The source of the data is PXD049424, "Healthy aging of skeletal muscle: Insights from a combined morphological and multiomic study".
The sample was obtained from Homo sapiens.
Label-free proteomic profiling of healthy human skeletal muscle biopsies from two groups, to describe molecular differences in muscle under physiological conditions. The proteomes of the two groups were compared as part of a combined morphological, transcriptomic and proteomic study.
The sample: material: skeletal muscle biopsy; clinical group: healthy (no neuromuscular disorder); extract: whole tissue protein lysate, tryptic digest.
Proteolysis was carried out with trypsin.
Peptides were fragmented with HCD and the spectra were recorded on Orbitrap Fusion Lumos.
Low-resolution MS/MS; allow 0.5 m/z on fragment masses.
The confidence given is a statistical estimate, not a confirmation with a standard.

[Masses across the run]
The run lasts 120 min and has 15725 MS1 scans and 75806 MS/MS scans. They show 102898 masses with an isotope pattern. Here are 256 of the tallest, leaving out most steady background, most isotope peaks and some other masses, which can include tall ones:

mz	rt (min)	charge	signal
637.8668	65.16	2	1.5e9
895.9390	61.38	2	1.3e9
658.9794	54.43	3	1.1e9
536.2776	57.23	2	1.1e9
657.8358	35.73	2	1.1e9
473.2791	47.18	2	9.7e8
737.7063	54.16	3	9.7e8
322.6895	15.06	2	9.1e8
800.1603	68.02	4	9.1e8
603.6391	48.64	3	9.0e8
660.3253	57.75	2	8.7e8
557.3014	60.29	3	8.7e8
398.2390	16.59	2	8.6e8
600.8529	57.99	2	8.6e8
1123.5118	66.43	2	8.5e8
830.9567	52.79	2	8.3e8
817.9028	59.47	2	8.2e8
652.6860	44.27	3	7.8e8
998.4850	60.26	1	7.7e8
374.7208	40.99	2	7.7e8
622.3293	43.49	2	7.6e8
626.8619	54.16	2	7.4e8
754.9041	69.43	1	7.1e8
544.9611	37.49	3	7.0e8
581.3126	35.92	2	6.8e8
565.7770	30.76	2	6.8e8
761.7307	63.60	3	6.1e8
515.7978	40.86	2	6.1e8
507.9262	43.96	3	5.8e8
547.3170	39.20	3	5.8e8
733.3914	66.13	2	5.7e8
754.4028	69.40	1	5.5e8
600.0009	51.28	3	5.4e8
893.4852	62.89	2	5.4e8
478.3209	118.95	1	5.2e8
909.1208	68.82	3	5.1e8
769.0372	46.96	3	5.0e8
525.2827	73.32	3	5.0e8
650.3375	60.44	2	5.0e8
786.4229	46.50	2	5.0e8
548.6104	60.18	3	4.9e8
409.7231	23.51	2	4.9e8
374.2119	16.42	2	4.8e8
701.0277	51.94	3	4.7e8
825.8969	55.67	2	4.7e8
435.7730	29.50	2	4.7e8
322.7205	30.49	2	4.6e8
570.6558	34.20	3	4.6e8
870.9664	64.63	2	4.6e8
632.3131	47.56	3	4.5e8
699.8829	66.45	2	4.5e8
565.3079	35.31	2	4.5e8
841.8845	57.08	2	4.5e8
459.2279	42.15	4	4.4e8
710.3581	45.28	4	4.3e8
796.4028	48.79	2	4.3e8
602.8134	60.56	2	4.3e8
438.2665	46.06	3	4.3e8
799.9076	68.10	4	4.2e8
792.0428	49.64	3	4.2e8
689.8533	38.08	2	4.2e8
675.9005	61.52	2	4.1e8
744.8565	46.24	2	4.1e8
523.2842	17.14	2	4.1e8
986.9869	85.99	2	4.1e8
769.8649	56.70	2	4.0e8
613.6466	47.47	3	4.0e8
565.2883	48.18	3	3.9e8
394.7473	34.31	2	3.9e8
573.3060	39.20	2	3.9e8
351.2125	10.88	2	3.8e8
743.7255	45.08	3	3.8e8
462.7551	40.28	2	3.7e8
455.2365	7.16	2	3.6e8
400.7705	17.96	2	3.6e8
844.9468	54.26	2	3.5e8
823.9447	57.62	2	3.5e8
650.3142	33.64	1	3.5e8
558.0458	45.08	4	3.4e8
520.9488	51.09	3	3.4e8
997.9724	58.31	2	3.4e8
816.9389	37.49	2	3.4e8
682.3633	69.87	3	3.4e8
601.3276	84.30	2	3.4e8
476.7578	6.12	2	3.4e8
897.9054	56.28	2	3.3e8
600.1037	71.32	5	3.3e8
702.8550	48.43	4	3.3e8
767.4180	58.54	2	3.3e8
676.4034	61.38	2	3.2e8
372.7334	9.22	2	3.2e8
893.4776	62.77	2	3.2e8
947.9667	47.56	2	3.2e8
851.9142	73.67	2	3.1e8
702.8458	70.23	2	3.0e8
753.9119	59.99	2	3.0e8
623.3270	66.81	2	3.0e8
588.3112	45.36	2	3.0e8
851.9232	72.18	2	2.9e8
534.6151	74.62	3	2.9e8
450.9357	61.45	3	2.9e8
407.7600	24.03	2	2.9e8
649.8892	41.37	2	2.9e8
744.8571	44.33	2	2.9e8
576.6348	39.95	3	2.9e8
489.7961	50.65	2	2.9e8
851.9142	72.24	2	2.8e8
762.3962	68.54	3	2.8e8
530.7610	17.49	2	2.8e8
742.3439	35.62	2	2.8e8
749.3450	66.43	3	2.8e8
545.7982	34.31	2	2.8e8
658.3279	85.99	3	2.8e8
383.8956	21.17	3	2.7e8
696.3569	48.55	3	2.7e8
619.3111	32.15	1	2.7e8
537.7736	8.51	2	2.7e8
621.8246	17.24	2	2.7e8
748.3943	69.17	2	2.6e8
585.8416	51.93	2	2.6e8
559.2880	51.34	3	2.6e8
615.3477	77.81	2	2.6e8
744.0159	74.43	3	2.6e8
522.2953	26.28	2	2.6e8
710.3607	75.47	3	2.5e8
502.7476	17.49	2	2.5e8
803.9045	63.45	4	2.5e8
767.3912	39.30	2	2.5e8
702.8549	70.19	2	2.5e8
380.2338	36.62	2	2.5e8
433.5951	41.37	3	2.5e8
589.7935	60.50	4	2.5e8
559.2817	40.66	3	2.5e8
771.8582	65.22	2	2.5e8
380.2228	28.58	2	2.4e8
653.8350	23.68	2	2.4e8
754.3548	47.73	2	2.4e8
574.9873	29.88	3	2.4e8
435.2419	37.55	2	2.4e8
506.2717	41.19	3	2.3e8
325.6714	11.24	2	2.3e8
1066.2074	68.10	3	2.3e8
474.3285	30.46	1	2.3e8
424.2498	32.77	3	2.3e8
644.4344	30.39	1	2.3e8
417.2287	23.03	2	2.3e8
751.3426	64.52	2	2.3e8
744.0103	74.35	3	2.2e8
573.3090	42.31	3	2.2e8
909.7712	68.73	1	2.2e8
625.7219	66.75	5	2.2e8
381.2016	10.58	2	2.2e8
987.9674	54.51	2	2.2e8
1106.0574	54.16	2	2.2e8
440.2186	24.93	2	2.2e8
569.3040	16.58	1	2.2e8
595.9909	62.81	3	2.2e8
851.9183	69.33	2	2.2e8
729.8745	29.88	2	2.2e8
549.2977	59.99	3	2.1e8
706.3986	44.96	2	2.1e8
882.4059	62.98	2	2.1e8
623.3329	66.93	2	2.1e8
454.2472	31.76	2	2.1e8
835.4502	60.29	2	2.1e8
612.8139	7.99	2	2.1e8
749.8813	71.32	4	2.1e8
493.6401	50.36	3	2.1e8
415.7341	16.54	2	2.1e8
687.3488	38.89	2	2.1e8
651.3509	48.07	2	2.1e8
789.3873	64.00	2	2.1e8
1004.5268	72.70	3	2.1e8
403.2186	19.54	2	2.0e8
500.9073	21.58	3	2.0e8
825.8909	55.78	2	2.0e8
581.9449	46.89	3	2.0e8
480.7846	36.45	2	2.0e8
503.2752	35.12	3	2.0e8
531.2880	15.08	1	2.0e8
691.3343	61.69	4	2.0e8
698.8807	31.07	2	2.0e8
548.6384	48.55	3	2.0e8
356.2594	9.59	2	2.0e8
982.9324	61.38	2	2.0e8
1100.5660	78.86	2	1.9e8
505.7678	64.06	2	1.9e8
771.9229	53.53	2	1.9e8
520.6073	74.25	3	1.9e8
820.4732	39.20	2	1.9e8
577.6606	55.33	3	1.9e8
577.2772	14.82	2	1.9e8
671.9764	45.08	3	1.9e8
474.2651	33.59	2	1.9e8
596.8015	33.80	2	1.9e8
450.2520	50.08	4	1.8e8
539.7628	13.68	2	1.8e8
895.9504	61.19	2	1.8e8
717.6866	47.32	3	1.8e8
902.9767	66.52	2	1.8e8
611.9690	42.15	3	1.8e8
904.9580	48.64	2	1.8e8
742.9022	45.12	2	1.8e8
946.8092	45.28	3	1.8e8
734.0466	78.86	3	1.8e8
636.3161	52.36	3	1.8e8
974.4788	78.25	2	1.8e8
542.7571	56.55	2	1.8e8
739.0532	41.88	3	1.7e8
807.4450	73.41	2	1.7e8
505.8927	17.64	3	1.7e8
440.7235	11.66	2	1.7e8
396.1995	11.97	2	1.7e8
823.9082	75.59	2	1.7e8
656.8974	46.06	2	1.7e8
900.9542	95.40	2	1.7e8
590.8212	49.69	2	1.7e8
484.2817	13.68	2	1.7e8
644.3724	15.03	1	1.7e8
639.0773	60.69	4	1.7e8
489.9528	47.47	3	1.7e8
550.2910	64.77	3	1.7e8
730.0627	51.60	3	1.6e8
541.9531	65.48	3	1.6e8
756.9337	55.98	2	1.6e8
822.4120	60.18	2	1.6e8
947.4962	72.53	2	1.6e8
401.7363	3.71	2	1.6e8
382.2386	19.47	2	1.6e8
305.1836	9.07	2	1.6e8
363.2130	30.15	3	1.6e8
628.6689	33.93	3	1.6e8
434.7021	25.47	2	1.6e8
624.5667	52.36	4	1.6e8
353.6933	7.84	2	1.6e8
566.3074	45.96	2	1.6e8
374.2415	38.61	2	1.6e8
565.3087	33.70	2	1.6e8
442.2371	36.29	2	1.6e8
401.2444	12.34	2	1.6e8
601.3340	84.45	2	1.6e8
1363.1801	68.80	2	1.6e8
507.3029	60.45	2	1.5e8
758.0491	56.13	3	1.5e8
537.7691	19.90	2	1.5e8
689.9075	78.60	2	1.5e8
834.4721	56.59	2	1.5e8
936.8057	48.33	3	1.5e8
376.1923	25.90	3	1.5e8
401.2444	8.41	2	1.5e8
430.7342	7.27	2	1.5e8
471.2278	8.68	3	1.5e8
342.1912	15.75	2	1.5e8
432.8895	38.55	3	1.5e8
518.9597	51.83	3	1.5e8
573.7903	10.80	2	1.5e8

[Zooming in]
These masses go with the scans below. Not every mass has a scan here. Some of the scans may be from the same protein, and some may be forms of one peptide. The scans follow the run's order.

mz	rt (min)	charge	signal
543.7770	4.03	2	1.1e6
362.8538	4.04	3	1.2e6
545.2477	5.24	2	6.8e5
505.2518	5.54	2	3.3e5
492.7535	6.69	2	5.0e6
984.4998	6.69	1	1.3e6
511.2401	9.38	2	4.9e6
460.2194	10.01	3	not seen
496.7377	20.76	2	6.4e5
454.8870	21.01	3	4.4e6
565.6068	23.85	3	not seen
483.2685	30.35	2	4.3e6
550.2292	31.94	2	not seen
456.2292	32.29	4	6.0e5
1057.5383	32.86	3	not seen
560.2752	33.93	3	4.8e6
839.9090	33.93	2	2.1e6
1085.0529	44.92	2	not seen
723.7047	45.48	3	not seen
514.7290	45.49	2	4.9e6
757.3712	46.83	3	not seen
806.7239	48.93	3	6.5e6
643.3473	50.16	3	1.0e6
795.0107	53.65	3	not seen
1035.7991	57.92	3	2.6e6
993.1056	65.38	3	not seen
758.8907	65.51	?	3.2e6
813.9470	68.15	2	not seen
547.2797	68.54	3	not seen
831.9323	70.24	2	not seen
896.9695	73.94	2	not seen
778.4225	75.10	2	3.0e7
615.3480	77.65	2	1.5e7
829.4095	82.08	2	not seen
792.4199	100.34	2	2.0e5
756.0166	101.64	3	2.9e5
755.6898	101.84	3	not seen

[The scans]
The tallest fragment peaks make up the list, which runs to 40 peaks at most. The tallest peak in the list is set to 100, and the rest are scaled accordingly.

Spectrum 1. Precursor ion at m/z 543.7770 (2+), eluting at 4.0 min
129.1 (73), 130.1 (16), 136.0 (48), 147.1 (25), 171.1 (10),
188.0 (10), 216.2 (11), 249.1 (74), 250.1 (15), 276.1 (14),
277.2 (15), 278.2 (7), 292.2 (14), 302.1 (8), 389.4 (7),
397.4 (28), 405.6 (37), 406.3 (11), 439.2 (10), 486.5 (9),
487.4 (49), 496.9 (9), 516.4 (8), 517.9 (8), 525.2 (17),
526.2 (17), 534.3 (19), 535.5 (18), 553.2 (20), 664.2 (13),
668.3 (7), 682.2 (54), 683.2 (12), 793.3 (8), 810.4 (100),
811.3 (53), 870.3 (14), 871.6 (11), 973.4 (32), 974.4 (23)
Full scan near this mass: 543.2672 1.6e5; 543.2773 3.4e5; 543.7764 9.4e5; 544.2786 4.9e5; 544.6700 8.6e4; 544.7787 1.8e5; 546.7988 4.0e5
Candidate sequences: {"LYKENYEK": "99%"}
Fragment ions:
* 810.4 = y6
* 249.1 = a2
* 129.1 = y1-H2O
* 682.2 = y5
* 487.4 = y7(2+)
* 136.0 = immonium Y
* 405.6 = y6(2+)
* 973.4 = y7
* 147.1 = y1
* 974.4 = y7 M+1
* 553.2 = y4
* 534.3 = b4
* 277.2 = b2
* 276.1 = y2
* 664.2 = y5-H2O
* 683.2 = y5 M+1
* 439.2 = y3

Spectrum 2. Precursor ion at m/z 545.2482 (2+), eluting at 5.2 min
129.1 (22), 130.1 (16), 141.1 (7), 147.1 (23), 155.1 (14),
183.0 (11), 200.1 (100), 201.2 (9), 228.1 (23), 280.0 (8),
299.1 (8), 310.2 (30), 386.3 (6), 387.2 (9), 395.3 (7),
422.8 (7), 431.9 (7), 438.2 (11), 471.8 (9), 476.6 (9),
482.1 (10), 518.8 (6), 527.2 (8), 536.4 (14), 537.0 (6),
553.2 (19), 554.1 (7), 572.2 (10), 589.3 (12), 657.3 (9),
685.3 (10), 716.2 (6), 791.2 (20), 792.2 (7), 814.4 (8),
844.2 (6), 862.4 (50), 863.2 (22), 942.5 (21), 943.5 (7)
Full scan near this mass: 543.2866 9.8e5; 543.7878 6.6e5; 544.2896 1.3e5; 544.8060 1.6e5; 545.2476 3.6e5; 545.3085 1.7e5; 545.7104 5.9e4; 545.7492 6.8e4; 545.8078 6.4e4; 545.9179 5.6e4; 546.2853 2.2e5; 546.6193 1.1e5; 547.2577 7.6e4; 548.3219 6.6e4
Candidate sequences: {"NIASDC[Trioxidation]KYK": "90%"}
Fragment ions:
* 200.1 = a2
* 862.4 = y7
* 310.2 = y2
* 228.1 = b2
* 147.1 = y1
* 863.2 = y7 M+1
* 129.1 = y1-H2O
* 791.2 = y6
* 536.4 = precursor-H2O(2+)
* 589.3 = y4
* 438.2 = y3
* 572.2 = y4-NH3
* 387.2 = y6-H2O(2+)
* 299.1 = b3
* 422.8 = y7-H2O(2+)
* 792.2 = y6 M+1
* 431.9 = y7(2+)
* 386.3 = b4

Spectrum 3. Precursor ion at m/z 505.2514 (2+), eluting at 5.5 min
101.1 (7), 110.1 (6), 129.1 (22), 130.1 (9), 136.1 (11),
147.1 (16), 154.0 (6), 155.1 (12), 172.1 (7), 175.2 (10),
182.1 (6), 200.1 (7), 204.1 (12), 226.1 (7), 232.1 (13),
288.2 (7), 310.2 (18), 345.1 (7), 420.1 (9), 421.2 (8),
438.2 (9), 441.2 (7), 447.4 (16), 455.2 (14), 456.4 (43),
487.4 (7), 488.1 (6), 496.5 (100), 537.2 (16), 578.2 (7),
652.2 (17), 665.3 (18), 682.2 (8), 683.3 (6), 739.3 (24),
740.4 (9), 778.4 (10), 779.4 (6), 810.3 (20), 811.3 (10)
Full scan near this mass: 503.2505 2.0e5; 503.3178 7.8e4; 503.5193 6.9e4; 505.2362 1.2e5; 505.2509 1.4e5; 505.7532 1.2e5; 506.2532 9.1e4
Candidate sequences: {"QAASDVQYK": "99%"}
Fragment ions:
* 496.5 = precursor-H2O(2+)
* 739.3 = y6
* 129.1 = y1-H2O
* 810.3 = y7
* 310.2 = y2
* 652.2 = y5
* 147.1 = y1
* 537.2 = y4
* 455.2 = b5-H2O
* 136.1 = immonium Y
* 811.3 = y7 M+1
* 438.2 = y3
* 420.1 = y3-H2O
* 740.4 = y6 M+1
* 682.2 = b7-H2O
* 172.1 = a2
* 200.1 = b2
* 441.2 = y8(2+)
* 101.1 = a1
* 182.1 = b2-H2O

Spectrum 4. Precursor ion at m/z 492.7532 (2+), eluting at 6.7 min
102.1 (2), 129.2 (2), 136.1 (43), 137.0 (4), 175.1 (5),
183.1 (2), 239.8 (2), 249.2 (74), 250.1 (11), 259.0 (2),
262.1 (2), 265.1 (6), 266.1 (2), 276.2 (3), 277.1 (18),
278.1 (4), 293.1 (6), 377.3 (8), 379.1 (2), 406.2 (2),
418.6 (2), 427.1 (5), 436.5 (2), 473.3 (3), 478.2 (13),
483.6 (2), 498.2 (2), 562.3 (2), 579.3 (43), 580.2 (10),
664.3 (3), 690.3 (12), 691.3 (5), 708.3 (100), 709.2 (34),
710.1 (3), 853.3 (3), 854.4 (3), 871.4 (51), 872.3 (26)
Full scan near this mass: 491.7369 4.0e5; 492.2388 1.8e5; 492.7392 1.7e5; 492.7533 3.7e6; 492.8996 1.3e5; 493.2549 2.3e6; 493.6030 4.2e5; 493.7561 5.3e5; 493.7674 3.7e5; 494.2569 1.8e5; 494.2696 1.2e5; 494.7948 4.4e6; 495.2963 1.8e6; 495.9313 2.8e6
Candidate sequences: {"IYETTTTR": "99%"}
Fragment ions:
* 708.3 = y6
* 249.2 = a2
* 871.4 = y7
* 136.1 = immonium Y
* 579.3 = y5
* 872.3 = y7 M+1
* 277.1 = b2
* 478.2 = y4
* 690.3 = y6-H2O
* 580.2 = y5 M+1
* 377.3 = y3
* 175.1 = y1
* 853.3 = y7-H2O
* 276.2 = y2
* 406.2 = b3
* 562.3 = y5-NH3

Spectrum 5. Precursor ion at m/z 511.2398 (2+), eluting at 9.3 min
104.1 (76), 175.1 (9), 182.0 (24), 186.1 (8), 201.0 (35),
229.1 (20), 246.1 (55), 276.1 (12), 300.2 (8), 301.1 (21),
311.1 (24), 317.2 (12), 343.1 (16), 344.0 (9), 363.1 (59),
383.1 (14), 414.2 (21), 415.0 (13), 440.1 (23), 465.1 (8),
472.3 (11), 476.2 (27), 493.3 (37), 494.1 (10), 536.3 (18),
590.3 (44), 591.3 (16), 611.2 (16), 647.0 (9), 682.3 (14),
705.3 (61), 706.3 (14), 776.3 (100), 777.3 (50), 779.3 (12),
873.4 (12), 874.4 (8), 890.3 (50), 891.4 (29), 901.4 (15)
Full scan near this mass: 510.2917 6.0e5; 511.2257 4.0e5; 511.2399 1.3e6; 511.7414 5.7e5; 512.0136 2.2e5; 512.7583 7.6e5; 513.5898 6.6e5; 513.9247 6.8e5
Candidate sequences: {"MNADNISTR": "99%"}
Fragment ions:
* 776.3 = y7
* 705.3 = y6
* 363.1 = y3
* 246.1 = b2
* 890.3 = y8
* 777.3 = y7 M+1
* 590.3 = y5
* 891.4 = y8 M+1
* 476.2 = y4
* 414.2 = b4-H2O
* 229.1 = b2-NH3
* 591.3 = y5 M+1
* 706.3 = y6 M+1
* 317.2 = b3
* 276.1 = y2
* 873.4 = y8-NH3
* 175.1 = y1
* 300.2 = b3-NH3
* 874.4 = y8-NH3 M+1

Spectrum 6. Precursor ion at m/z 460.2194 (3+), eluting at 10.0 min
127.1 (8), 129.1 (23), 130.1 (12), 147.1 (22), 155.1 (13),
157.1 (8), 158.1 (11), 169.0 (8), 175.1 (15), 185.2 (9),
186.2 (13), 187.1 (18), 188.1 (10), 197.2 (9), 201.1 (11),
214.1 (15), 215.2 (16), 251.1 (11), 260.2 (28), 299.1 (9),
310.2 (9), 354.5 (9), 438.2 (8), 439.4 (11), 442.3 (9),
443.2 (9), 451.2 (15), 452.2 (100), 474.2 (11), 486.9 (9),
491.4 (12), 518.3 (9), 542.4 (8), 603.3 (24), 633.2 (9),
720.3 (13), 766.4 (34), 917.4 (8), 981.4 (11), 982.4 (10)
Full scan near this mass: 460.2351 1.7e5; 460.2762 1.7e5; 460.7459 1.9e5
Candidate sequences: {"VNALNM[Oxidation]SDAHYK": "99%"}
Fragment ions:
* 129.1 = y1-H2O
* 147.1 = y1
* 214.1 = b2
* 186.2 = a2
* 720.3 = y6
* 491.4 = y8(2+)
* 981.4 = y8
* 518.3 = y4
* 310.2 = y2
* 633.2 = y5

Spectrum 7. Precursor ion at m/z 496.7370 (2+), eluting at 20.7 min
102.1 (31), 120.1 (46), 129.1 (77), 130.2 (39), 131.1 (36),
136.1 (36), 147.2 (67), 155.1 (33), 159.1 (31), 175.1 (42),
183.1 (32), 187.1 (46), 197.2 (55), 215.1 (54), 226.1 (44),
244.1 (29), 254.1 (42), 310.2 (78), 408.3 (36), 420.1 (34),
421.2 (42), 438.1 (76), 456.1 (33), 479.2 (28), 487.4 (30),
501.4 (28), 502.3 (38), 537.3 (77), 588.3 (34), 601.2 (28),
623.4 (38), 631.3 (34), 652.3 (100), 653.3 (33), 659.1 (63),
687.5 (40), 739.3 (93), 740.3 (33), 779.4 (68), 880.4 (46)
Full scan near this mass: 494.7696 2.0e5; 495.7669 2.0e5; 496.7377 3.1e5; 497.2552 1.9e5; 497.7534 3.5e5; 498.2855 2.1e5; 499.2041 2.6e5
Relative to scan 3, the neutral mass is about 17.03 Da lighter. Recurring here: that scan's y1, y2, y3, y4, y5 and y6. Shifted by that mass: scan 3's b2 to 183.1.
Candidate sequences: {"[Gln->pyro-Glu]-QAASDVQYK": "99%"}
Fragment ions:
* 652.3 = y5
* 739.3 = y6
* 310.2 = y2
* 537.3 = y4
* 129.1 = y1-H2O
* 438.1 = y3
* 147.2 = y1
* 226.1 = a3
* 254.1 = b3
* 136.1 = immonium Y
* 456.1 = b5
* 653.3 = y5 M+1
* 740.3 = y6 M+1
* 155.1 = a2
* 183.1 = b2
* 487.4 = precursor-H2O(2+)

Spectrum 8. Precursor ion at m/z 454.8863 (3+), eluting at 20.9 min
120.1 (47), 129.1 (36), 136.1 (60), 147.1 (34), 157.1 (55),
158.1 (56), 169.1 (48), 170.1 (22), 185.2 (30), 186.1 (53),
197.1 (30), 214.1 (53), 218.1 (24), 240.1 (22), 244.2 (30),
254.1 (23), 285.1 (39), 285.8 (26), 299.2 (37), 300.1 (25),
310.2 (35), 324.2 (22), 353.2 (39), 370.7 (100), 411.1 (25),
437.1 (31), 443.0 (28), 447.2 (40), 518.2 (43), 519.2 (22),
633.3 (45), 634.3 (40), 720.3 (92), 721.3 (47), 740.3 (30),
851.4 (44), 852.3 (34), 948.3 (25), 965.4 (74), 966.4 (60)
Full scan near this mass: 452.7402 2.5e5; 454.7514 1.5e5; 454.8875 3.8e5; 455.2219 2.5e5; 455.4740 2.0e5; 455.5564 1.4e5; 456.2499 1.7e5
Compared with scan 6, this peptide measures about 16.00 Da lighter. The peaks in common include scan 6's b2, y1, y2, y4, y5 and y6. Moved by the same mass: that scan's y8 to 965.4.
Candidate sequences: {"VNALNMSDAHYK": "99%"}
Fragment ions:
* 720.3 = y6
* 965.4 = y8
* 136.1 = immonium Y
* 186.1 = a2
* 214.1 = b2
* 721.3 = y6 M+1
* 633.3 = y5
* 851.4 = y7
* 518.2 = y4
* 447.2 = y3
* 285.1 = b3
* 129.1 = y1-H2O
* 310.2 = y2
* 147.1 = y1
* 948.3 = y8-NH3

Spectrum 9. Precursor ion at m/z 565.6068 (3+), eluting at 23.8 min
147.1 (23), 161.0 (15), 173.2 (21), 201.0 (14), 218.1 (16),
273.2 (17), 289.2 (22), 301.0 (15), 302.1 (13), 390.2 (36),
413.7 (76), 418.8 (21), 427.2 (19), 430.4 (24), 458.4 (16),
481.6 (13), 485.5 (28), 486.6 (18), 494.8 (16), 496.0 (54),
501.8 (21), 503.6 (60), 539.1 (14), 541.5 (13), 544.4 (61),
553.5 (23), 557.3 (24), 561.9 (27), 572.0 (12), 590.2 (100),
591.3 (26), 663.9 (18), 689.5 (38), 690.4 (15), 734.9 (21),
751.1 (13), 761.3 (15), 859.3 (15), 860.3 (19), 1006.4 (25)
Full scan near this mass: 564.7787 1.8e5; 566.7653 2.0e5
Candidate sequences: {"TSYHTPGDM[Oxidation]VSITAAK": "99%"}
Fragment ions:
* 590.2 = b5
* 544.4 = b10-H2O(2+) or y11-H2O(2+)
* 503.6 = b9(2+)
* 689.5 = y7
* 390.2 = y4
* 591.3 = b5 M+1
* 1006.4 = b9
* 430.4 = b8(2+)
* 553.5 = y11(2+) or b10(2+)
* 147.1 = y1
* 289.2 = y3
* 418.8 = y8(2+)
* 218.1 = y2
* 494.8 = b9-H2O(2+)
* 859.3 = b8
* 690.4 = y7 M+1

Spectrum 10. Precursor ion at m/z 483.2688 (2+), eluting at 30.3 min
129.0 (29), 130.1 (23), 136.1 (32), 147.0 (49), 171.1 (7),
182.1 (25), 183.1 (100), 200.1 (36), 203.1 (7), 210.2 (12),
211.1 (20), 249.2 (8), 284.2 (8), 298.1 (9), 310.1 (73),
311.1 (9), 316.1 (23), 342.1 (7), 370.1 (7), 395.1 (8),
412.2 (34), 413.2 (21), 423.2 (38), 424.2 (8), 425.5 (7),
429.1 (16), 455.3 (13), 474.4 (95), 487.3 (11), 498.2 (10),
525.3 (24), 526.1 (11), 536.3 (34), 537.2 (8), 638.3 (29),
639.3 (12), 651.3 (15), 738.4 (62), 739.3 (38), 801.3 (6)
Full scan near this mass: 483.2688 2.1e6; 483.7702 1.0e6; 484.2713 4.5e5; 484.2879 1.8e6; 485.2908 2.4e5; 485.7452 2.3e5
Candidate sequences: {"QVSDILYK": "99%"}
Fragment ions:
* 474.4 = precursor-H2O(2+)
* 310.1 = y2
* 738.4 = y6
* 147.0 = y1
* 739.3 = y6 M+1
* 423.2 = y3
* 200.1 = a2
* 536.3 = y4
* 412.2 = b4-H2O
* 136.1 = immonium Y
* 129.0 = y1-H2O
* 638.3 = b6-H2O
* 525.3 = b5-H2O
* 211.1 = b2-NH3
* 651.3 = y5
* 210.2 = b2-H2O
* 298.1 = b3-NH3
* 537.2 = y4 M+1
* 424.2 = y3 M+1
* 370.1 = y6(2+)
* 801.3 = b7-H2O

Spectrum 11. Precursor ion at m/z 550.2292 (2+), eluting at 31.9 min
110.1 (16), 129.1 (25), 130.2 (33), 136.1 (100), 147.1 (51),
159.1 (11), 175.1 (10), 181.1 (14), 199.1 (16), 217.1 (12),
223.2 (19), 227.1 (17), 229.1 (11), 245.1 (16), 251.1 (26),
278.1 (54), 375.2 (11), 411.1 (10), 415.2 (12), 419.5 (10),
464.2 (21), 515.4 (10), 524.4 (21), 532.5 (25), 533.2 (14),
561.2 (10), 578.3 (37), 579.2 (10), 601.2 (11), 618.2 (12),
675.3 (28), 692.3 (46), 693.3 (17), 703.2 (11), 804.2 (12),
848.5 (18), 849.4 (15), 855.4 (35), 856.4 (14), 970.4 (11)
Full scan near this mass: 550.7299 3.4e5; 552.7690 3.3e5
Candidate sequences: {"EDYNNWMK": "99%"}
Fragment ions:
* 136.1 = immonium Y
* 278.1 = y2
* 147.1 = y1
* 692.3 = y5
* 578.3 = y4
* 855.4 = y6
* 675.3 = y5-NH3
* 129.1 = y1-H2O
* 464.2 = y3
* 693.3 = y5 M+1
* 227.1 = b2-H2O
* 245.1 = b2
* 856.4 = y6 M+1
* 618.2 = b5-H2O
* 217.1 = a2
* 804.2 = b6-H2O
* 970.4 = y7
* 159.1 = immonium W
* 579.2 = y4 M+1
* 561.2 = y4-NH3

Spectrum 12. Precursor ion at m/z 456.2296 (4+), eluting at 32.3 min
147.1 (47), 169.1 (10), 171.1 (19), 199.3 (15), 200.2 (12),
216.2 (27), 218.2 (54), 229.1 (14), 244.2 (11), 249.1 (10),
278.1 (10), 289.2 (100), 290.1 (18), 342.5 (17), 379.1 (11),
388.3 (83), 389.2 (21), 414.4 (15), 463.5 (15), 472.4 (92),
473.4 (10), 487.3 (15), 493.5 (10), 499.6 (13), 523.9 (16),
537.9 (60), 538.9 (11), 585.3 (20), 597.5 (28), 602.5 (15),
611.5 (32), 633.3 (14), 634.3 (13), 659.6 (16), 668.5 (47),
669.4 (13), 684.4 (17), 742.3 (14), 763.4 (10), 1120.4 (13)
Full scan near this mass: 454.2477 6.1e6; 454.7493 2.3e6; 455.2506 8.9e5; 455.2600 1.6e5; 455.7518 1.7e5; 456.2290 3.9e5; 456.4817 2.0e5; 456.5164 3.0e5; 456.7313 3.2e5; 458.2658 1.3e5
Candidate sequences: {"SKYNTPHDMFNVVAAK": "99%"}
Fragment ions:
* 289.2 = y3
* 472.4 = b8(2+)
* 388.3 = y4
* 537.9 = b9(2+)
* 218.2 = y2
* 668.5 = b11(2+)
* 147.1 = y1
* 611.5 = b10(2+)
* 216.2 = b2
* 389.2 = y4 M+1
* 602.5 = b10-H2O(2+)
* 487.3 = y5
* 244.2 = y5(2+)
* 379.1 = b3

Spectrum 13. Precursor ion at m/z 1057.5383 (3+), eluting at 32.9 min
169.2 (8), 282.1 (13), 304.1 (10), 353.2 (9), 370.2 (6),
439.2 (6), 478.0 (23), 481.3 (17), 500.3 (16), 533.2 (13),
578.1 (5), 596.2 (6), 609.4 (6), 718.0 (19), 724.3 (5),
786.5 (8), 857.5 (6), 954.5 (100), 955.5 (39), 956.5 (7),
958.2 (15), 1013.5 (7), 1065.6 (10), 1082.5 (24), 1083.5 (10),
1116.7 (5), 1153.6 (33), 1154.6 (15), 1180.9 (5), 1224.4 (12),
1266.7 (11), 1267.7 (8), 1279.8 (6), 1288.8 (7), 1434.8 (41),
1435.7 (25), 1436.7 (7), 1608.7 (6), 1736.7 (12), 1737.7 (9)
Candidate sequences: {"TSDYEQSETSKPALAQPALAQPASAKPVER": "99%"}
Fragment ions:
* 954.5 = y9
* 1434.8 = y14
* 955.5 = y9 M+1
* 1153.6 = y11
* 1435.7 = y14 M+1
* 1082.5 = y10
* 478.0 = y9(2+)
* 718.0 = y14(2+)
* 500.3 = y4
* 1154.6 = y11 M+1
* 958.2 = y19(2+)
* 1736.7 = b16
* 1224.4 = y24(2+)
* 1266.7 = y12
* 304.1 = y2 or b3
* 1083.5 = y10 M+1
* 1065.6 = y21(2+)
* 1737.7 = b16 M+1
* 1267.7 = y12 M+1
* 786.5 = y7
* 1608.7 = b15
* 596.2 = b5
* 439.2 = a4
* 857.5 = y8
* 1180.9 = y23(2+)
* 724.3 = b6
* 578.1 = b5-H2O

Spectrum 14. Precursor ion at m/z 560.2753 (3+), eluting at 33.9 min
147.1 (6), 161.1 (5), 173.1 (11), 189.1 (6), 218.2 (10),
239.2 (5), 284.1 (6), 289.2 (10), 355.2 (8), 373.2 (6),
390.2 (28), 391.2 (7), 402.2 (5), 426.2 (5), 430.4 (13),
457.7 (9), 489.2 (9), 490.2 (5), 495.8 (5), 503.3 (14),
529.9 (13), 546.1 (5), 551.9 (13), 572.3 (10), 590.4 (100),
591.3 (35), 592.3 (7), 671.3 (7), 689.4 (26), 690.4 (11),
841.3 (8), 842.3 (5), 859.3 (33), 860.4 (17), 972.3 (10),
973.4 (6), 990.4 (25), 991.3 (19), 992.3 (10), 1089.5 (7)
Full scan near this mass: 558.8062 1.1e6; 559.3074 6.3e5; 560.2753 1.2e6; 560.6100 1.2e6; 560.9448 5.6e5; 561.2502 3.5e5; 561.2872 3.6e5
Compared with scan 9, the neutral mass is about 15.99 Da lighter. The peaks in common include that scan's b8, b8(2+), y1, y2, y3, y4 and y7. Moved by the same mass, divided by the ion's charge: that scan's b9 to 990.4, b9(2+) to 495.8.
Candidate sequences: {"TSYHTPGDMVSITAAK": "99%"}
Fragment ions:
* 590.4 = y6
* 591.3 = y6 M+1
* 859.3 = b8
* 390.2 = y4
* 689.4 = y7
* 990.4 = b9
* 991.3 = b9 M+1
* 860.4 = b8 M+1
* 503.3 = y5
* 430.4 = b8(2+)
* 690.4 = y7 M+1
* 218.2 = y2
* 289.2 = y3
* 572.3 = b5-H2O
* 972.3 = b9-H2O
* 489.2 = b4
* 841.3 = b8-H2O
* 391.2 = y4 M+1
* 671.3 = y7-H2O
* 147.1 = y1
* 973.4 = b9-H2O M+1
* 189.1 = b2
* 161.1 = a2
* 495.8 = b9(2+)
* 842.3 = b8-H2O M+1

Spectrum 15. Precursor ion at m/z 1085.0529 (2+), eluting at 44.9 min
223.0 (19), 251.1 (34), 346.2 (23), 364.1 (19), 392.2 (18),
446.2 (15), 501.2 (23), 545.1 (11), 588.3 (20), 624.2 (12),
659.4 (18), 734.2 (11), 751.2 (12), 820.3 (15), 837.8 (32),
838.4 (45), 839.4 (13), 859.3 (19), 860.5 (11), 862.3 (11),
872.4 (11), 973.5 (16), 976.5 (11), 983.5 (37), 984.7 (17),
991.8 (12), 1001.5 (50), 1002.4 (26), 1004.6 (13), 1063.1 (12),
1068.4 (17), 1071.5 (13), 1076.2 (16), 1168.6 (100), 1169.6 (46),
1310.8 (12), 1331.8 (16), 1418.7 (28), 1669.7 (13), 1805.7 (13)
Candidate sequences: {"HILHSYSYPPDSINVDLAK": "99%"}
Fragment ions:
* 1168.6 = y11
* 1001.5 = b8
* 1169.6 = y11 M+1
* 838.4 = b7
* 983.5 = b8-H2O
* 251.1 = b2
* 1418.7 = y13
* 1002.4 = b8 M+1
* 501.2 = b4
* 346.2 = b3-H2O
* 588.3 = b5
* 364.1 = b3
* 859.3 = y8
* 223.0 = a2
* 659.4 = y6
* 984.7 = b8-H2O M+1
* 1331.8 = y12
* 973.5 = a8
* 1076.2 = precursor-H2O(2+)
* 820.3 = b7-H2O
* 446.2 = y4
* 1071.5 = y10
* 1805.7 = y16
* 839.4 = b7 M+1
* 751.2 = b6
* 862.3 = b15(2+)
* 545.1 = y5
* 976.5 = b17(2+)
* 860.5 = y8 M+1

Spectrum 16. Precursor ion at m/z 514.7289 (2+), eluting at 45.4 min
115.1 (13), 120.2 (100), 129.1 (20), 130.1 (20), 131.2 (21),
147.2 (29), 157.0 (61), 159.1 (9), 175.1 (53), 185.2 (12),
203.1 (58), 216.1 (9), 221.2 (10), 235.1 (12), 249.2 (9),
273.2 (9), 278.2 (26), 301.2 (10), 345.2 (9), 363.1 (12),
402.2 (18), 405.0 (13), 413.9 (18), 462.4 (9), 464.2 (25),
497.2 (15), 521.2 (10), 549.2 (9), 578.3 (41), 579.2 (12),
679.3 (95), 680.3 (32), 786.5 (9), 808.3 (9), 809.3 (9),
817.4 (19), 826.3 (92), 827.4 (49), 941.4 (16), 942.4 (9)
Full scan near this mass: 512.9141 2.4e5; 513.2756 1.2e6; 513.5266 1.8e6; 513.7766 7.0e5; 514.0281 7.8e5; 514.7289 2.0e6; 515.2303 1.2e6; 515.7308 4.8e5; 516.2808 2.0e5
Candidate sequences: {"SDFTNWMK": "99%"}
Fragment ions:
* 120.2 = immonium F
* 679.3 = y5
* 826.3 = y6
* 203.1 = b2
* 175.1 = a2
* 827.4 = y6 M+1
* 578.3 = y4
* 680.3 = y5 M+1
* 147.2 = y1
* 278.2 = y2
* 464.2 = y3
* 130.1 = y1-NH3
* 129.1 = y1-H2O
* 413.9 = y6(2+)
* 941.4 = y7
* 579.2 = y4 M+1
* 185.2 = b2-H2O
* 942.4 = y7 M+1
* 159.1 = immonium W

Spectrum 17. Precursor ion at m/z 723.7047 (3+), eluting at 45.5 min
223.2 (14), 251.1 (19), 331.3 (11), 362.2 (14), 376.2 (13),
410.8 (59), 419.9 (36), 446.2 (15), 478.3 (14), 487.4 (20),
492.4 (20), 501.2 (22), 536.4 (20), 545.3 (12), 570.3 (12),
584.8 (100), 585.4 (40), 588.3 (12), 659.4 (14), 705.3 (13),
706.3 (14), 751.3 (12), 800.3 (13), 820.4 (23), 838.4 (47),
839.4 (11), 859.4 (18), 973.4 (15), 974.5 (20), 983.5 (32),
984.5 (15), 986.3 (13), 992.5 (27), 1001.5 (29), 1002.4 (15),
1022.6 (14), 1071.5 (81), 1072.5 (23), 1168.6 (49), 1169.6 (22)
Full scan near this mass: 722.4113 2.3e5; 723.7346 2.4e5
Same neutral mass as scan 15, at another charge. Shared peaks include scan 15's b7, b8, y4, y5, y6, y8, y10 and y11.
Candidate sequences: {"HILHSYSYPPDSINVDLAK": "99%"}
Fragment ions:
* 584.8 = y11(2+)
* 1071.5 = y10
* 1168.6 = y11
* 838.4 = b7
* 419.9 = b7(2+)
* 983.5 = b8-H2O
* 1001.5 = b8
* 1072.5 = y10 M+1
* 820.4 = b7-H2O
* 501.2 = b4
* 1169.6 = y11 M+1
* 974.5 = y9
* 536.4 = y10(2+)
* 251.1 = b2
* 859.4 = y8
* 1002.4 = b8 M+1
* 446.2 = y4
* 984.5 = b8-H2O M+1
* 973.4 = a8
* 659.4 = y6
* 223.2 = a2
* 376.2 = b6(2+)
* 545.3 = y5
* 570.3 = b5-H2O
* 588.3 = b5
* 751.3 = b6
* 839.4 = b7 M+1
* 331.3 = y3

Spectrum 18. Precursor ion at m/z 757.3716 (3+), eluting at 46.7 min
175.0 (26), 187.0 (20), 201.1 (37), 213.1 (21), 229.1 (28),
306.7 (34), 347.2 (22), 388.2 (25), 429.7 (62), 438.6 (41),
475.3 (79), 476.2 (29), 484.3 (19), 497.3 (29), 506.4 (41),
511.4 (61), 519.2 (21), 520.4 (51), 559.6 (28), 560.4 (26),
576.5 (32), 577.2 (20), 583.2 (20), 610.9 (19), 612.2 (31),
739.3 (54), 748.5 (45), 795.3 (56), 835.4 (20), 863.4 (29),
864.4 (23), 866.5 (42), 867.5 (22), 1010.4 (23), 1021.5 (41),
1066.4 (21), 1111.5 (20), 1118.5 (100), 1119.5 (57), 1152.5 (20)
Candidate sequences: {"HSLHHYTYLPDAMDLELSK": "99%"}
Fragment ions:
* 1118.5 = y10
* 475.3 = b4
* 511.4 = y9(2+)
* 1119.5 = y10 M+1
* 520.4 = b8(2+)
* 748.5 = y13(2+)
* 1021.5 = y9
* 438.6 = b7(2+)
* 306.7 = b5(2+)
* 612.2 = b5
* 559.6 = y10(2+)
* 388.2 = b6(2+)
* 1010.4 = b17-H2O(2+) or b17-NH3(2+)
* 347.2 = y3
* 835.4 = y7
* 1152.5 = b9

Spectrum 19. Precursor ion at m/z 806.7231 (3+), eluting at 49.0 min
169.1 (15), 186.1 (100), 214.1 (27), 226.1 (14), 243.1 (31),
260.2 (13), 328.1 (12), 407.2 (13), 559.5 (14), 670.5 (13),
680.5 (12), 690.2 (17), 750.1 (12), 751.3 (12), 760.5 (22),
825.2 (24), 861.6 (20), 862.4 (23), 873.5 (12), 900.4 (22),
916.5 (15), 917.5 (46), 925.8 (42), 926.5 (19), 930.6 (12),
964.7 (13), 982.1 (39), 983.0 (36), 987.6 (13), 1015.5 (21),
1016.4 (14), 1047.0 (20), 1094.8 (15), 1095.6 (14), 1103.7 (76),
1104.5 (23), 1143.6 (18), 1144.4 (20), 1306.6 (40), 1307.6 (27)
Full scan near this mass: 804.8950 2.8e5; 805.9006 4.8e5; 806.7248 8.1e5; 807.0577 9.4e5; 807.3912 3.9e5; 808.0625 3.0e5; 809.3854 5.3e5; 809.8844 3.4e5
Candidate sequences: {"NVNQIQSDNVYKDEYNSFLK": "99%"}
Fragment ions:
* 186.1 = a2
* 925.8 = y15(2+)
* 1306.6 = y10
* 982.1 = y16(2+)
* 214.1 = b2
* 1307.6 = y10 M+1
* 760.5 = y12(2+)
* 900.4 = y7
* 1015.5 = y8
* 861.6 = y14(2+)
* 1143.6 = y9
* 916.5 = y15-H2O(2+)
* 1016.4 = y8 M+1
* 407.2 = y3
* 260.2 = y2
* 328.1 = b3

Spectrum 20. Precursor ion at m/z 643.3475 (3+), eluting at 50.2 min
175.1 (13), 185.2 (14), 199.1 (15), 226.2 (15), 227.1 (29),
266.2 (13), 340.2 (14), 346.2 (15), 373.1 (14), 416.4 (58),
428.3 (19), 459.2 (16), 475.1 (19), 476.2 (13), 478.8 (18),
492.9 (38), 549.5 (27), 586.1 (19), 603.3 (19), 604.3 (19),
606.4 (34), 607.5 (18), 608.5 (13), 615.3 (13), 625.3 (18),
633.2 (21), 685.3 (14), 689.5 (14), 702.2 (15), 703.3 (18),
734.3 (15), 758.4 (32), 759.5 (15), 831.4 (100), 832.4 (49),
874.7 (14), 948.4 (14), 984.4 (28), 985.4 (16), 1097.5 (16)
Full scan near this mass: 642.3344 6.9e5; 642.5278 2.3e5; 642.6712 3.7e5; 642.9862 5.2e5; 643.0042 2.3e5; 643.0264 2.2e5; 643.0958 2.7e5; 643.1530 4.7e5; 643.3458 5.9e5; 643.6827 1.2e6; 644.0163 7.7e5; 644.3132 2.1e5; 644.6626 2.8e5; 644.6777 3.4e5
Candidate sequences: {"HKYTIDPELPQFIQAK": "99%"}
Fragment ions:
* 831.4 = y7
* 416.4 = y7(2+)
* 832.4 = y7 M+1
* 492.9 = b8(2+)
* 606.4 = y5
* 758.4 = b6
* 984.4 = b8
* 549.5 = b9(2+)
* 586.1 = y10(2+)
* 428.3 = b7(2+)
* 625.3 = b5-H2O
* 607.5 = y5 M+1
* 459.2 = y4
* 985.4 = b8 M+1
* 1097.5 = b9
* 346.2 = y3
* 759.5 = b6 M+1
* 734.3 = y6
* 615.3 = a5
* 266.2 = b2

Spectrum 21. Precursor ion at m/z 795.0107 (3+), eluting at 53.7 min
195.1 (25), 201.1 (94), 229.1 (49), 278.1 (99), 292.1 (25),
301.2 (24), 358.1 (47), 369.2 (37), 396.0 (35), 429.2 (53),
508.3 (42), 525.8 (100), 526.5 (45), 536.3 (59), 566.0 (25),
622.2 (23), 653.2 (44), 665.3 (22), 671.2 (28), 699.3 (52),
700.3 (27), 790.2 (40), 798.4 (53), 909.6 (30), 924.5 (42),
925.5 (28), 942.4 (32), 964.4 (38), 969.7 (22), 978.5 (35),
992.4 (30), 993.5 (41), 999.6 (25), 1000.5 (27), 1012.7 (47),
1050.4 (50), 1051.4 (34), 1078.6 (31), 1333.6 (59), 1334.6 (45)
Candidate sequences: {"DILGHYVGSFEDPYHSHC[Trioxidation]MK": "90%"}
Fragment ions:
* 525.8 = y8(2+)
* 278.1 = y2
* 201.1 = a2
* 536.3 = b5
* 1333.6 = b12
* 429.2 = y3
* 798.4 = b7
* 699.3 = b6
* 1050.4 = y8
* 229.1 = b2
* 1334.6 = b12 M+1
* 653.2 = y5
* 924.5 = y15(2+)
* 790.2 = y6
* 1051.4 = y8 M+1
* 942.4 = b9
* 909.6 = b16(2+)
* 671.2 = a6
* 700.3 = b6 M+1
* 566.0 = y4

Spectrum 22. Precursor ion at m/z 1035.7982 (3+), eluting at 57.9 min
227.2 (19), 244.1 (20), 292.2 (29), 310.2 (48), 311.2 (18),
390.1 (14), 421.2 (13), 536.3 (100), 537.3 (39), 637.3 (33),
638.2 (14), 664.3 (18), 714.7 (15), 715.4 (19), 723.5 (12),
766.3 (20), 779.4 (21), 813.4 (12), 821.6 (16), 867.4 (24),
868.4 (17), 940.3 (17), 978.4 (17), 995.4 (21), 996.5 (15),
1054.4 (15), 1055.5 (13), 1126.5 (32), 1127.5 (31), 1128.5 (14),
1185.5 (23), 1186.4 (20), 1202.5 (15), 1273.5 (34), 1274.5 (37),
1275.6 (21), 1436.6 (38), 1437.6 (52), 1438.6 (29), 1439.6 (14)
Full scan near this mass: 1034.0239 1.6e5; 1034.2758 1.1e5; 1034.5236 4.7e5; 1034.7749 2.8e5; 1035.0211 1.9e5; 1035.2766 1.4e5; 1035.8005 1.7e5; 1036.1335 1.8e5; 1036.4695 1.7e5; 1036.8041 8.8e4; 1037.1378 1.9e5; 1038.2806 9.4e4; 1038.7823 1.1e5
Candidate sequences: {"KYQEDFENMKDQIYFMQTETPEYK": "99%"}
Fragment ions:
* 536.3 = y4
* 310.2 = y2
* 537.3 = y4 M+1
* 1436.6 = y11
* 1273.5 = y10
* 637.3 = y5
* 1126.5 = y9
* 292.2 = b2
* 867.4 = y7
* 1185.5 = b9
* 995.4 = y8
* 1186.4 = b9 M+1
* 766.3 = y6
* 664.3 = b5
* 978.4 = y8-NH3
* 940.3 = b7
* 868.4 = y7 M+1
* 1054.4 = b8
* 714.7 = b11(2+)
* 996.5 = y8 M+1
* 638.2 = y5 M+1
* 421.2 = y3-H2O

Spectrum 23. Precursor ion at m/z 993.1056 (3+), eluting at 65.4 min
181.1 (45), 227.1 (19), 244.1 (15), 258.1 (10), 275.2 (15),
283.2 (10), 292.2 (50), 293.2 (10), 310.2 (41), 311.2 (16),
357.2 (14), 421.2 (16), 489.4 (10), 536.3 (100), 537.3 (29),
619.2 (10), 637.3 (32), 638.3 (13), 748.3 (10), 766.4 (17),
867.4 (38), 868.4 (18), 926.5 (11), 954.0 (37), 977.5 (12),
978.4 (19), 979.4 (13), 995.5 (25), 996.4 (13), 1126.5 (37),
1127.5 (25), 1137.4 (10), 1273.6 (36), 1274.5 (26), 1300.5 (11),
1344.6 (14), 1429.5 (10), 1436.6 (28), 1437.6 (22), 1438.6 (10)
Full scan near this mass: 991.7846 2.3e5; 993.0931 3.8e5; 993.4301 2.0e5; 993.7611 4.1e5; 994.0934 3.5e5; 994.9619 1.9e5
Relative to scan 22, the neutral mass is about 128.08 Da lighter. Recurring here: that scan's y4, y5, y6, y7, y8, y9, y10 and y11.
Candidate sequences: {"YQEDFENMKDQIYFMQTETPEYK": "99%"}
Fragment ions:
* 536.3 = y4
* 292.2 = b2
* 310.2 = y2
* 867.4 = y7
* 1126.5 = y9
* 1273.6 = y10
* 637.3 = y5
* 537.3 = y4 M+1
* 1436.6 = y11
* 1274.5 = y10 M+1
* 1127.5 = y9 M+1
* 995.5 = y8
* 1437.6 = y11 M+1
* 978.4 = y8-NH3
* 868.4 = y7 M+1
* 766.4 = y6
* 421.2 = b3
* 275.2 = b2-NH3
* 996.4 = y8 M+1
* 638.3 = y5 M+1
* 979.4 = y8-NH3 M+1
* 977.5 = y8-H2O
* 1300.5 = b10
* 926.5 = b14(2+)
* 619.2 = y5-H2O
* 748.3 = y6-H2O

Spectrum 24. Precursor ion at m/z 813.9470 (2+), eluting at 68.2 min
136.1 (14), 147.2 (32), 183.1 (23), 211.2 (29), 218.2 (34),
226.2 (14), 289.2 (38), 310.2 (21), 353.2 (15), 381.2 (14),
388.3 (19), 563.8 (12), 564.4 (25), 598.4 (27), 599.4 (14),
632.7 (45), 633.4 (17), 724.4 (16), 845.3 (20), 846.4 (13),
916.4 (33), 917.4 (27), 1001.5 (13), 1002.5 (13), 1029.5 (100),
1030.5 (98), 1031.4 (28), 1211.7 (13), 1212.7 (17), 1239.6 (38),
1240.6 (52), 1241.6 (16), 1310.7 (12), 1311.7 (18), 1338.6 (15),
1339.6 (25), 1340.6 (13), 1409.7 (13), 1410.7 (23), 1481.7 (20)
Candidate sequences: {"[Formyl]-GYDLRPDAIPIVAAK": "70%", "something else": "30%"}
Fragment ions:
* 1029.5 = b9
* 632.7 = y12(2+)
* 289.2 = y3
* 1239.6 = b11
* 218.2 = y2
* 916.4 = b8
* 147.2 = y1
* 598.4 = y6
* 845.3 = b7
* 388.3 = y4
* 633.4 = b5
* 1338.6 = b12
* 136.1 = immonium Y
* 1211.7 = a11
* 846.4 = b7 M+1
* 1409.7 = b13
* 1001.5 = a9
* 563.8 = b10(2+)
* 1310.7 = a12

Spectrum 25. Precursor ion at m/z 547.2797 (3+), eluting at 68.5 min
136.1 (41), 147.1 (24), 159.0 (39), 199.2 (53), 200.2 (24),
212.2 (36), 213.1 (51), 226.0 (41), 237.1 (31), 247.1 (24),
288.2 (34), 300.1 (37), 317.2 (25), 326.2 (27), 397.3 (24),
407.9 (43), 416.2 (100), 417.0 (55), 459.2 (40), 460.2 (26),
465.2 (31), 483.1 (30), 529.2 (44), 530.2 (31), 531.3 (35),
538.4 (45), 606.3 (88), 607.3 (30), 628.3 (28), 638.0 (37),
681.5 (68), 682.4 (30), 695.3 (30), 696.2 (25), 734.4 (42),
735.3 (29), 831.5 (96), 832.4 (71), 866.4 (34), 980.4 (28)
Candidate sequences: {"YTMSPDLPQFLQAK as its M+1 isotope": "99%"}
Fragment ions:
* 416.2 = y7(2+)
* 831.5 = y7
* 606.3 = y5
* 734.4 = y6
* 136.1 = immonium Y
* 459.2 = y4
* 237.1 = a2
* 465.2 = b4-H2O
* 607.3 = y5 M+1
* 483.1 = b4
* 695.3 = b6
* 147.1 = y1
* 247.1 = b2-H2O

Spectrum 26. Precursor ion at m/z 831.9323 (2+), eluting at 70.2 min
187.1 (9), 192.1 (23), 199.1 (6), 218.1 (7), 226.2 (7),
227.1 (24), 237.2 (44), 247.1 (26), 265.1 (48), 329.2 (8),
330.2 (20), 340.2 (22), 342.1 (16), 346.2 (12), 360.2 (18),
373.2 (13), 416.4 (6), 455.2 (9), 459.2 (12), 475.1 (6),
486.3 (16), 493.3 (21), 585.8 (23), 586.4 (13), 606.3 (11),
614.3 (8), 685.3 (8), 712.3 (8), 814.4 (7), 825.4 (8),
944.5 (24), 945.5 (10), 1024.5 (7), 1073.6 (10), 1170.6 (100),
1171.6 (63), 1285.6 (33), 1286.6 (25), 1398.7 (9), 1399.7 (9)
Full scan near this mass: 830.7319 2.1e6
Compared with scan 20, the neutral mass is about 265.17 Da lighter. Shared peaks include scan 20's y3, y4, y5, y7(2+) and y10(2+). Moved by the same mass: scan 20's b6 to 493.3 (b4 here).
Candidate sequences: {"YTIDPELPQFIQAK": "90%"}
Fragment ions:
* 1170.6 = y10
* 1171.6 = y10 M+1
* 265.1 = b2
* 237.2 = a2
* 1285.6 = y11
* 247.1 = b2-H2O
* 1286.6 = y11 M+1
* 944.5 = y8
* 585.8 = y10(2+)
* 493.3 = b4
* 360.2 = b3-H2O
* 346.2 = y3
* 459.2 = y4
* 606.3 = y5
* 945.5 = y8 M+1
* 1073.6 = y9
* 1399.7 = y12 M+1
* 1398.7 = y12
* 329.2 = y3-NH3
* 218.1 = y2
* 475.1 = b4-H2O
* 416.4 = y7(2+)

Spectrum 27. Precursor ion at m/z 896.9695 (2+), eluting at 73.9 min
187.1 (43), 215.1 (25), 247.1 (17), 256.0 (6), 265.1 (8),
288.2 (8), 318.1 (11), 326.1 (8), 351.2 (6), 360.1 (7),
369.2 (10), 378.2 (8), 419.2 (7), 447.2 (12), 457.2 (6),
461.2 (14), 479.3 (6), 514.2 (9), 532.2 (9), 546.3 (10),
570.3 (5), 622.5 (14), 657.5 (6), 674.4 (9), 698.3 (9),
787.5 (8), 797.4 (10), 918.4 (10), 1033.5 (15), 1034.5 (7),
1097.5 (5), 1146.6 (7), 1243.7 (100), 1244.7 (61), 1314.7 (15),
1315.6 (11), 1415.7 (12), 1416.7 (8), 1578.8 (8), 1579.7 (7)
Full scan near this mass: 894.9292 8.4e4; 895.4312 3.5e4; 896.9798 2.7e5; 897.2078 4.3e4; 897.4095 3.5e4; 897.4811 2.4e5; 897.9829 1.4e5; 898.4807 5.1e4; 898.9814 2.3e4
Candidate sequences: {"TIYTAPLDMLQVTQAK": "90%"}
Fragment ions:
* 1243.7 = y11
* 1244.7 = y11 M+1
* 187.1 = a2
* 215.1 = b2
* 1033.5 = y9
* 1314.7 = y12
* 622.5 = y11(2+)
* 461.2 = b4-H2O
* 447.2 = y4
* 1415.7 = y13
* 1315.6 = y12 M+1
* 918.4 = y8
* 546.3 = y5
* 674.4 = y6
* 532.2 = b5-H2O
* 378.2 = b3
* 1416.7 = y13 M+1
* 1578.8 = y14
* 787.5 = y7
* 1034.5 = y9 M+1
* 1146.6 = y10
* 1579.7 = y14 M+1
* 360.1 = b3-H2O
* 479.3 = b4

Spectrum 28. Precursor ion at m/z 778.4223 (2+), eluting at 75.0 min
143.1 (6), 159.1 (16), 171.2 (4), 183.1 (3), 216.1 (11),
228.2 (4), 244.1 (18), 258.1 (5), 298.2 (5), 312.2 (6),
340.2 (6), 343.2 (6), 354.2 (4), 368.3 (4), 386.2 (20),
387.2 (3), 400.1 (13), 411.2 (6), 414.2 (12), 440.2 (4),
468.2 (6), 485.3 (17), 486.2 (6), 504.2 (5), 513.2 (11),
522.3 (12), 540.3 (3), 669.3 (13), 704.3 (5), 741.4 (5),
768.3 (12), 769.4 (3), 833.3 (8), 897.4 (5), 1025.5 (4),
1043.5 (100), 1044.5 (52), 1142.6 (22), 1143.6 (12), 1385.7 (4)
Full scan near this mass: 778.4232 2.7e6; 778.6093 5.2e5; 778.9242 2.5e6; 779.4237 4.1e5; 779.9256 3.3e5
Candidate sequences: {"GIGWVPIESLEVEK": "99%"}
Fragment ions:
* 1043.5 = y9
* 1044.5 = y9 M+1
* 1142.6 = y10
* 386.2 = a4
* 485.3 = a5
* 159.1 = immonium W
* 1143.6 = y10 M+1
* 522.3 = y9(2+)
* 414.2 = b4
* 513.2 = b5
* 833.3 = y7
* 143.1 = a2
* 704.3 = y6
* 504.2 = y4
* 258.1 = y2-H2O
* 228.2 = b3
* 171.2 = b2
* 1385.7 = y12
* 1025.5 = y9-H2O

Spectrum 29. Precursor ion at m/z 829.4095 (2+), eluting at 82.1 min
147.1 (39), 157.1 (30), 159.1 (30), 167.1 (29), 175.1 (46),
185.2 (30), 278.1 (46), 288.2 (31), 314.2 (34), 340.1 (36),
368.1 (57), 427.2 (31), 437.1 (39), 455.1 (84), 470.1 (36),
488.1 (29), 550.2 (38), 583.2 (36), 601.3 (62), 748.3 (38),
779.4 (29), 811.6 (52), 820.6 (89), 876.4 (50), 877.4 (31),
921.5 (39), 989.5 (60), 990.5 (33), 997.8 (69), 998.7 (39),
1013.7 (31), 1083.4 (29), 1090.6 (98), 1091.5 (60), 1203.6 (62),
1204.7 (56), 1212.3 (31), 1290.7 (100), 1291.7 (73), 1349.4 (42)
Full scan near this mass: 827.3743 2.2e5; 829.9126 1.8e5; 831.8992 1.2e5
Candidate sequences: {"[Formyl]-DSHSLTTNIMEILR": "75%", "DS[Formyl]HSLTTNIMEILR": "5%", "something else": "20%"}
The peaks do not settle the modification site.
Fragment ions, assuming the first:
* 1290.7 = y11
* 1090.6 = y9
* 820.6 = precursor-H2O(2+)
* 455.1 = b4
* 1291.7 = y11 M+1
* 1203.6 = y10
* 989.5 = y8
* 1091.5 = y9 M+1
* 368.1 = b3
* 1204.7 = y10 M+1
* 175.1 = y1
* 437.1 = b4-H2O
* 550.2 = b5-H2O
* 340.1 = a3
* 990.5 = y8 M+1
* 288.2 = y2
* 157.1 = y1-H2O

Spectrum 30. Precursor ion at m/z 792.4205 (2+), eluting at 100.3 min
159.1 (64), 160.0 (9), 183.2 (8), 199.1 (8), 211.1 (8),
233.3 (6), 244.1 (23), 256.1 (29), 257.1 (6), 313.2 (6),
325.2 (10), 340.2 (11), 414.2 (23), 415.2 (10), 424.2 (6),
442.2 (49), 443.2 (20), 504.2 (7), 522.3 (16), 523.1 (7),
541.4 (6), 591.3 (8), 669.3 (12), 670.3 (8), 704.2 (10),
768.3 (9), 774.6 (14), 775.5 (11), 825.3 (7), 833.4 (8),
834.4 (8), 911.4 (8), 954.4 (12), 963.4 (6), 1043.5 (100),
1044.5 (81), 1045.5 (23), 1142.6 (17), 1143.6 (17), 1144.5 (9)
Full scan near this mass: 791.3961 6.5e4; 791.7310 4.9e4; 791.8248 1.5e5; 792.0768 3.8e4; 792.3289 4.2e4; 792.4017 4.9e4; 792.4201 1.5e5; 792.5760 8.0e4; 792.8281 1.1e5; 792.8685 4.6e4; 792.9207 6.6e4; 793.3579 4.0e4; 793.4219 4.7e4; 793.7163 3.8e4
Against scan 28, this peptide measures about 28.00 Da heavier. The peaks in common include scan 28's y4, y7, y9, y9(2+) and y10. Shifted by that mass: scan 28's b2 to 199.1, b3 to 256.1, b4 to 442.2, b5 to 541.4.
Candidate sequences: {"[Formyl]-GIGWVPIESLEVEK": "80%", "something else": "20%"}
Fragment ions:
* 1043.5 = y9
* 1044.5 = y9 M+1
* 159.1 = immonium W
* 442.2 = b4
* 256.1 = b3
* 414.2 = a4
* 443.2 = b4 M+1
* 1142.6 = y10
* 522.3 = y9(2+)
* 199.1 = b2
* 833.4 = y7
* 504.2 = y4
* 424.2 = b4-H2O
* 541.4 = b5

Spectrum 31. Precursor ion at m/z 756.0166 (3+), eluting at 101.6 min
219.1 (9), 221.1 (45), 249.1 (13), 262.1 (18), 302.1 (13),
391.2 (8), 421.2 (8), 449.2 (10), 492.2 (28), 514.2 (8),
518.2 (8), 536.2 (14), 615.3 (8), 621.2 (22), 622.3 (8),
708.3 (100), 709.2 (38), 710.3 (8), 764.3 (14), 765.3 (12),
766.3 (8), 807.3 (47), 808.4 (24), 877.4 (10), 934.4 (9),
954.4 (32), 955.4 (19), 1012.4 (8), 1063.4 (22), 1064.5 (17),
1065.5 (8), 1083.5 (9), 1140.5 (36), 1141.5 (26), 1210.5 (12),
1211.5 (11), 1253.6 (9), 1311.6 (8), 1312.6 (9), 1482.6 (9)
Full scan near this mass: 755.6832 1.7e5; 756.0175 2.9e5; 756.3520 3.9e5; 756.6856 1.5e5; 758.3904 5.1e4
Candidate sequences: {"TFPGFFSPMLGEFVSETESR as its M+1 isotope": "30%", "something else": "70%"}
Fragment ions:
* 708.3 = y6
* 807.3 = y7
* 221.1 = a2
* 709.2 = y6 M+1
* 1140.5 = y10
* 954.4 = y8
* 492.2 = y4
* 1141.5 = y10 M+1
* 808.4 = y7 M+1
* 621.2 = y5
* 955.4 = y8 M+1
* 262.1 = y2
* 249.1 = b2
* 1083.5 = y9
* 1253.6 = y11
* 1311.6 = b12
* 622.3 = y5 M+1
* 1012.4 = b9
* 391.2 = y3

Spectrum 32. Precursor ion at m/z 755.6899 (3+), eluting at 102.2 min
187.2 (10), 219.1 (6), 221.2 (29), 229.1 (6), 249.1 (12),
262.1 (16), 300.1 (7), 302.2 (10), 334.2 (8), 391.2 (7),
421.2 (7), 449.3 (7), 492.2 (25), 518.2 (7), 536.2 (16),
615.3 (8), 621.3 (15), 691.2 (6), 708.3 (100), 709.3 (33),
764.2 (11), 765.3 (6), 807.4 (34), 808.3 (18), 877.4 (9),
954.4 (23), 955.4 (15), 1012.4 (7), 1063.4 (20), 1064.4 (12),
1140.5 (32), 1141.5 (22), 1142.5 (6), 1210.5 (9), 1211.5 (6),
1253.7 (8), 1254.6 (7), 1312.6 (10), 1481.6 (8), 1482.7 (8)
Candidate sequences: {"TFPGFFSPMLGEFVSETESR": "99%"}
Fragment ions:
* 708.3 = y6
* 807.4 = y7
* 709.3 = y6 M+1
* 1140.5 = y10
* 221.2 = a2
* 492.2 = y4
* 954.4 = y8
* 1141.5 = y10 M+1
* 808.3 = y7 M+1
* 262.1 = y2
* 955.4 = y8 M+1
* 621.3 = y5
* 249.1 = b2
* 1253.7 = y11
* 1481.6 = y13
* 1482.7 = y13 M+1
* 391.2 = y3
* 1012.4 = b9
* 1254.6 = y11 M+1
* 691.2 = y6-NH3

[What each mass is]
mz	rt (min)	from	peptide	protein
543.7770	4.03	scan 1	LYKENYEK	NEB
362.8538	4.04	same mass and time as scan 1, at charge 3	LYKENYEK	NEB
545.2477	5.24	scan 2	NIASDC[Trioxidation]KYK	NEB
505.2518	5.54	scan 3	QAASDVQYK	NEB
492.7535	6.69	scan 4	IYETTTTR	NEB
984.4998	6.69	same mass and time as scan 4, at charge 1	IYETTTTR	NEB
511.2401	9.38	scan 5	MNADNISTR	NEB
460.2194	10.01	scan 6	VNALNM[Oxidation]SDAHYK	NEB
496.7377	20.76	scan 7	[Gln->pyro-Glu]-QAASDVQYK	NEB
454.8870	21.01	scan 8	VNALNMSDAHYK	NEB
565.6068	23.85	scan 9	TSYHTPGDM[Oxidation]VSITAAK	NEB
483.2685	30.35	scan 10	QVSDILYK	NEB
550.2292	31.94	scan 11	EDYNNWMK	NEB
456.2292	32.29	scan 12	SKYNTPHDMFNVVAAK	NEB
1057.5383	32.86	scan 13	TSDYEQSETSKPALAQPALAQPASAKPVER	NEB
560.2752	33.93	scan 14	TSYHTPGDMVSITAAK	NEB
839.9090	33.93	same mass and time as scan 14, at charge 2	TSYHTPGDMVSITAAK	NEB
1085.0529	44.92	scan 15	HILHSYSYPPDSINVDLAK	NEB
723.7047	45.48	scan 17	HILHSYSYPPDSINVDLAK	NEB
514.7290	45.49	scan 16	SDFTNWMK	NEB
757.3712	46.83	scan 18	HSLHHYTYLPDAMDLELSK	NEB
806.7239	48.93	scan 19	NVNQIQSDNVYKDEYNSFLK	NEB
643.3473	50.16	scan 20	HKYTIDPELPQFIQAK	NEB
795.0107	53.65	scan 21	DILGHYVGSFEDPYHSHC[Trioxidation]MK	NEB
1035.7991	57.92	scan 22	KYQEDFENMKDQIYFMQTETPEYK	NEB
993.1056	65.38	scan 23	YQEDFENMKDQIYFMQTETPEYK	NEB
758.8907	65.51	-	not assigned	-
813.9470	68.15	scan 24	[Formyl]-GYDLRPDAIPIVAAK (uncertain)	NEB, if the peptide is right
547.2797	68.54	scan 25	YTMSPDLPQFLQAK as its M+1 isotope	NEB
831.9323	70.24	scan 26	YTIDPELPQFIQAK	NEB
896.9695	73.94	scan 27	TIYTAPLDMLQVTQAK	NEB
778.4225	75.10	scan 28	GIGWVPIESLEVEK	NEB
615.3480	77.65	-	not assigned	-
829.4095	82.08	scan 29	[Formyl]-DSHSLTTNIMEILR (uncertain)	FGA, if the peptide is right
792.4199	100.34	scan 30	[Formyl]-GIGWVPIESLEVEK (uncertain)	NEB, if the peptide is right
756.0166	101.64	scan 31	TFPGFFSPMLGEFVSETESR as its M+1 isotope (only a guess)	FGA, if the peptide is right
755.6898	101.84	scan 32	TFPGFFSPMLGEFVSETESR	FGA

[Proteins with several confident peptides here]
- Scans 1, 2, 3, 4, 5, 6, 7, 8, 9, 10, 11, 12, 13, 14, 15, 16, 17, 18, 19, 20, 21, 22, 23, 25, 26, 27 and 28: 23 peptides of Nebulin (NEB, P20929). These scans cover residues 31-68, 302-334, 386-393, 429-448, 891-906, 919-937, 1081-1089, 1135-1150, 1163-1181, 1194-1201, 1255-1262, 1272-1285, 1379-1394, 1426-1445, 1514-1541, 1569-1577 and 1682-1703 of its 8525 residues. Scans 24 and 30 may belong here too.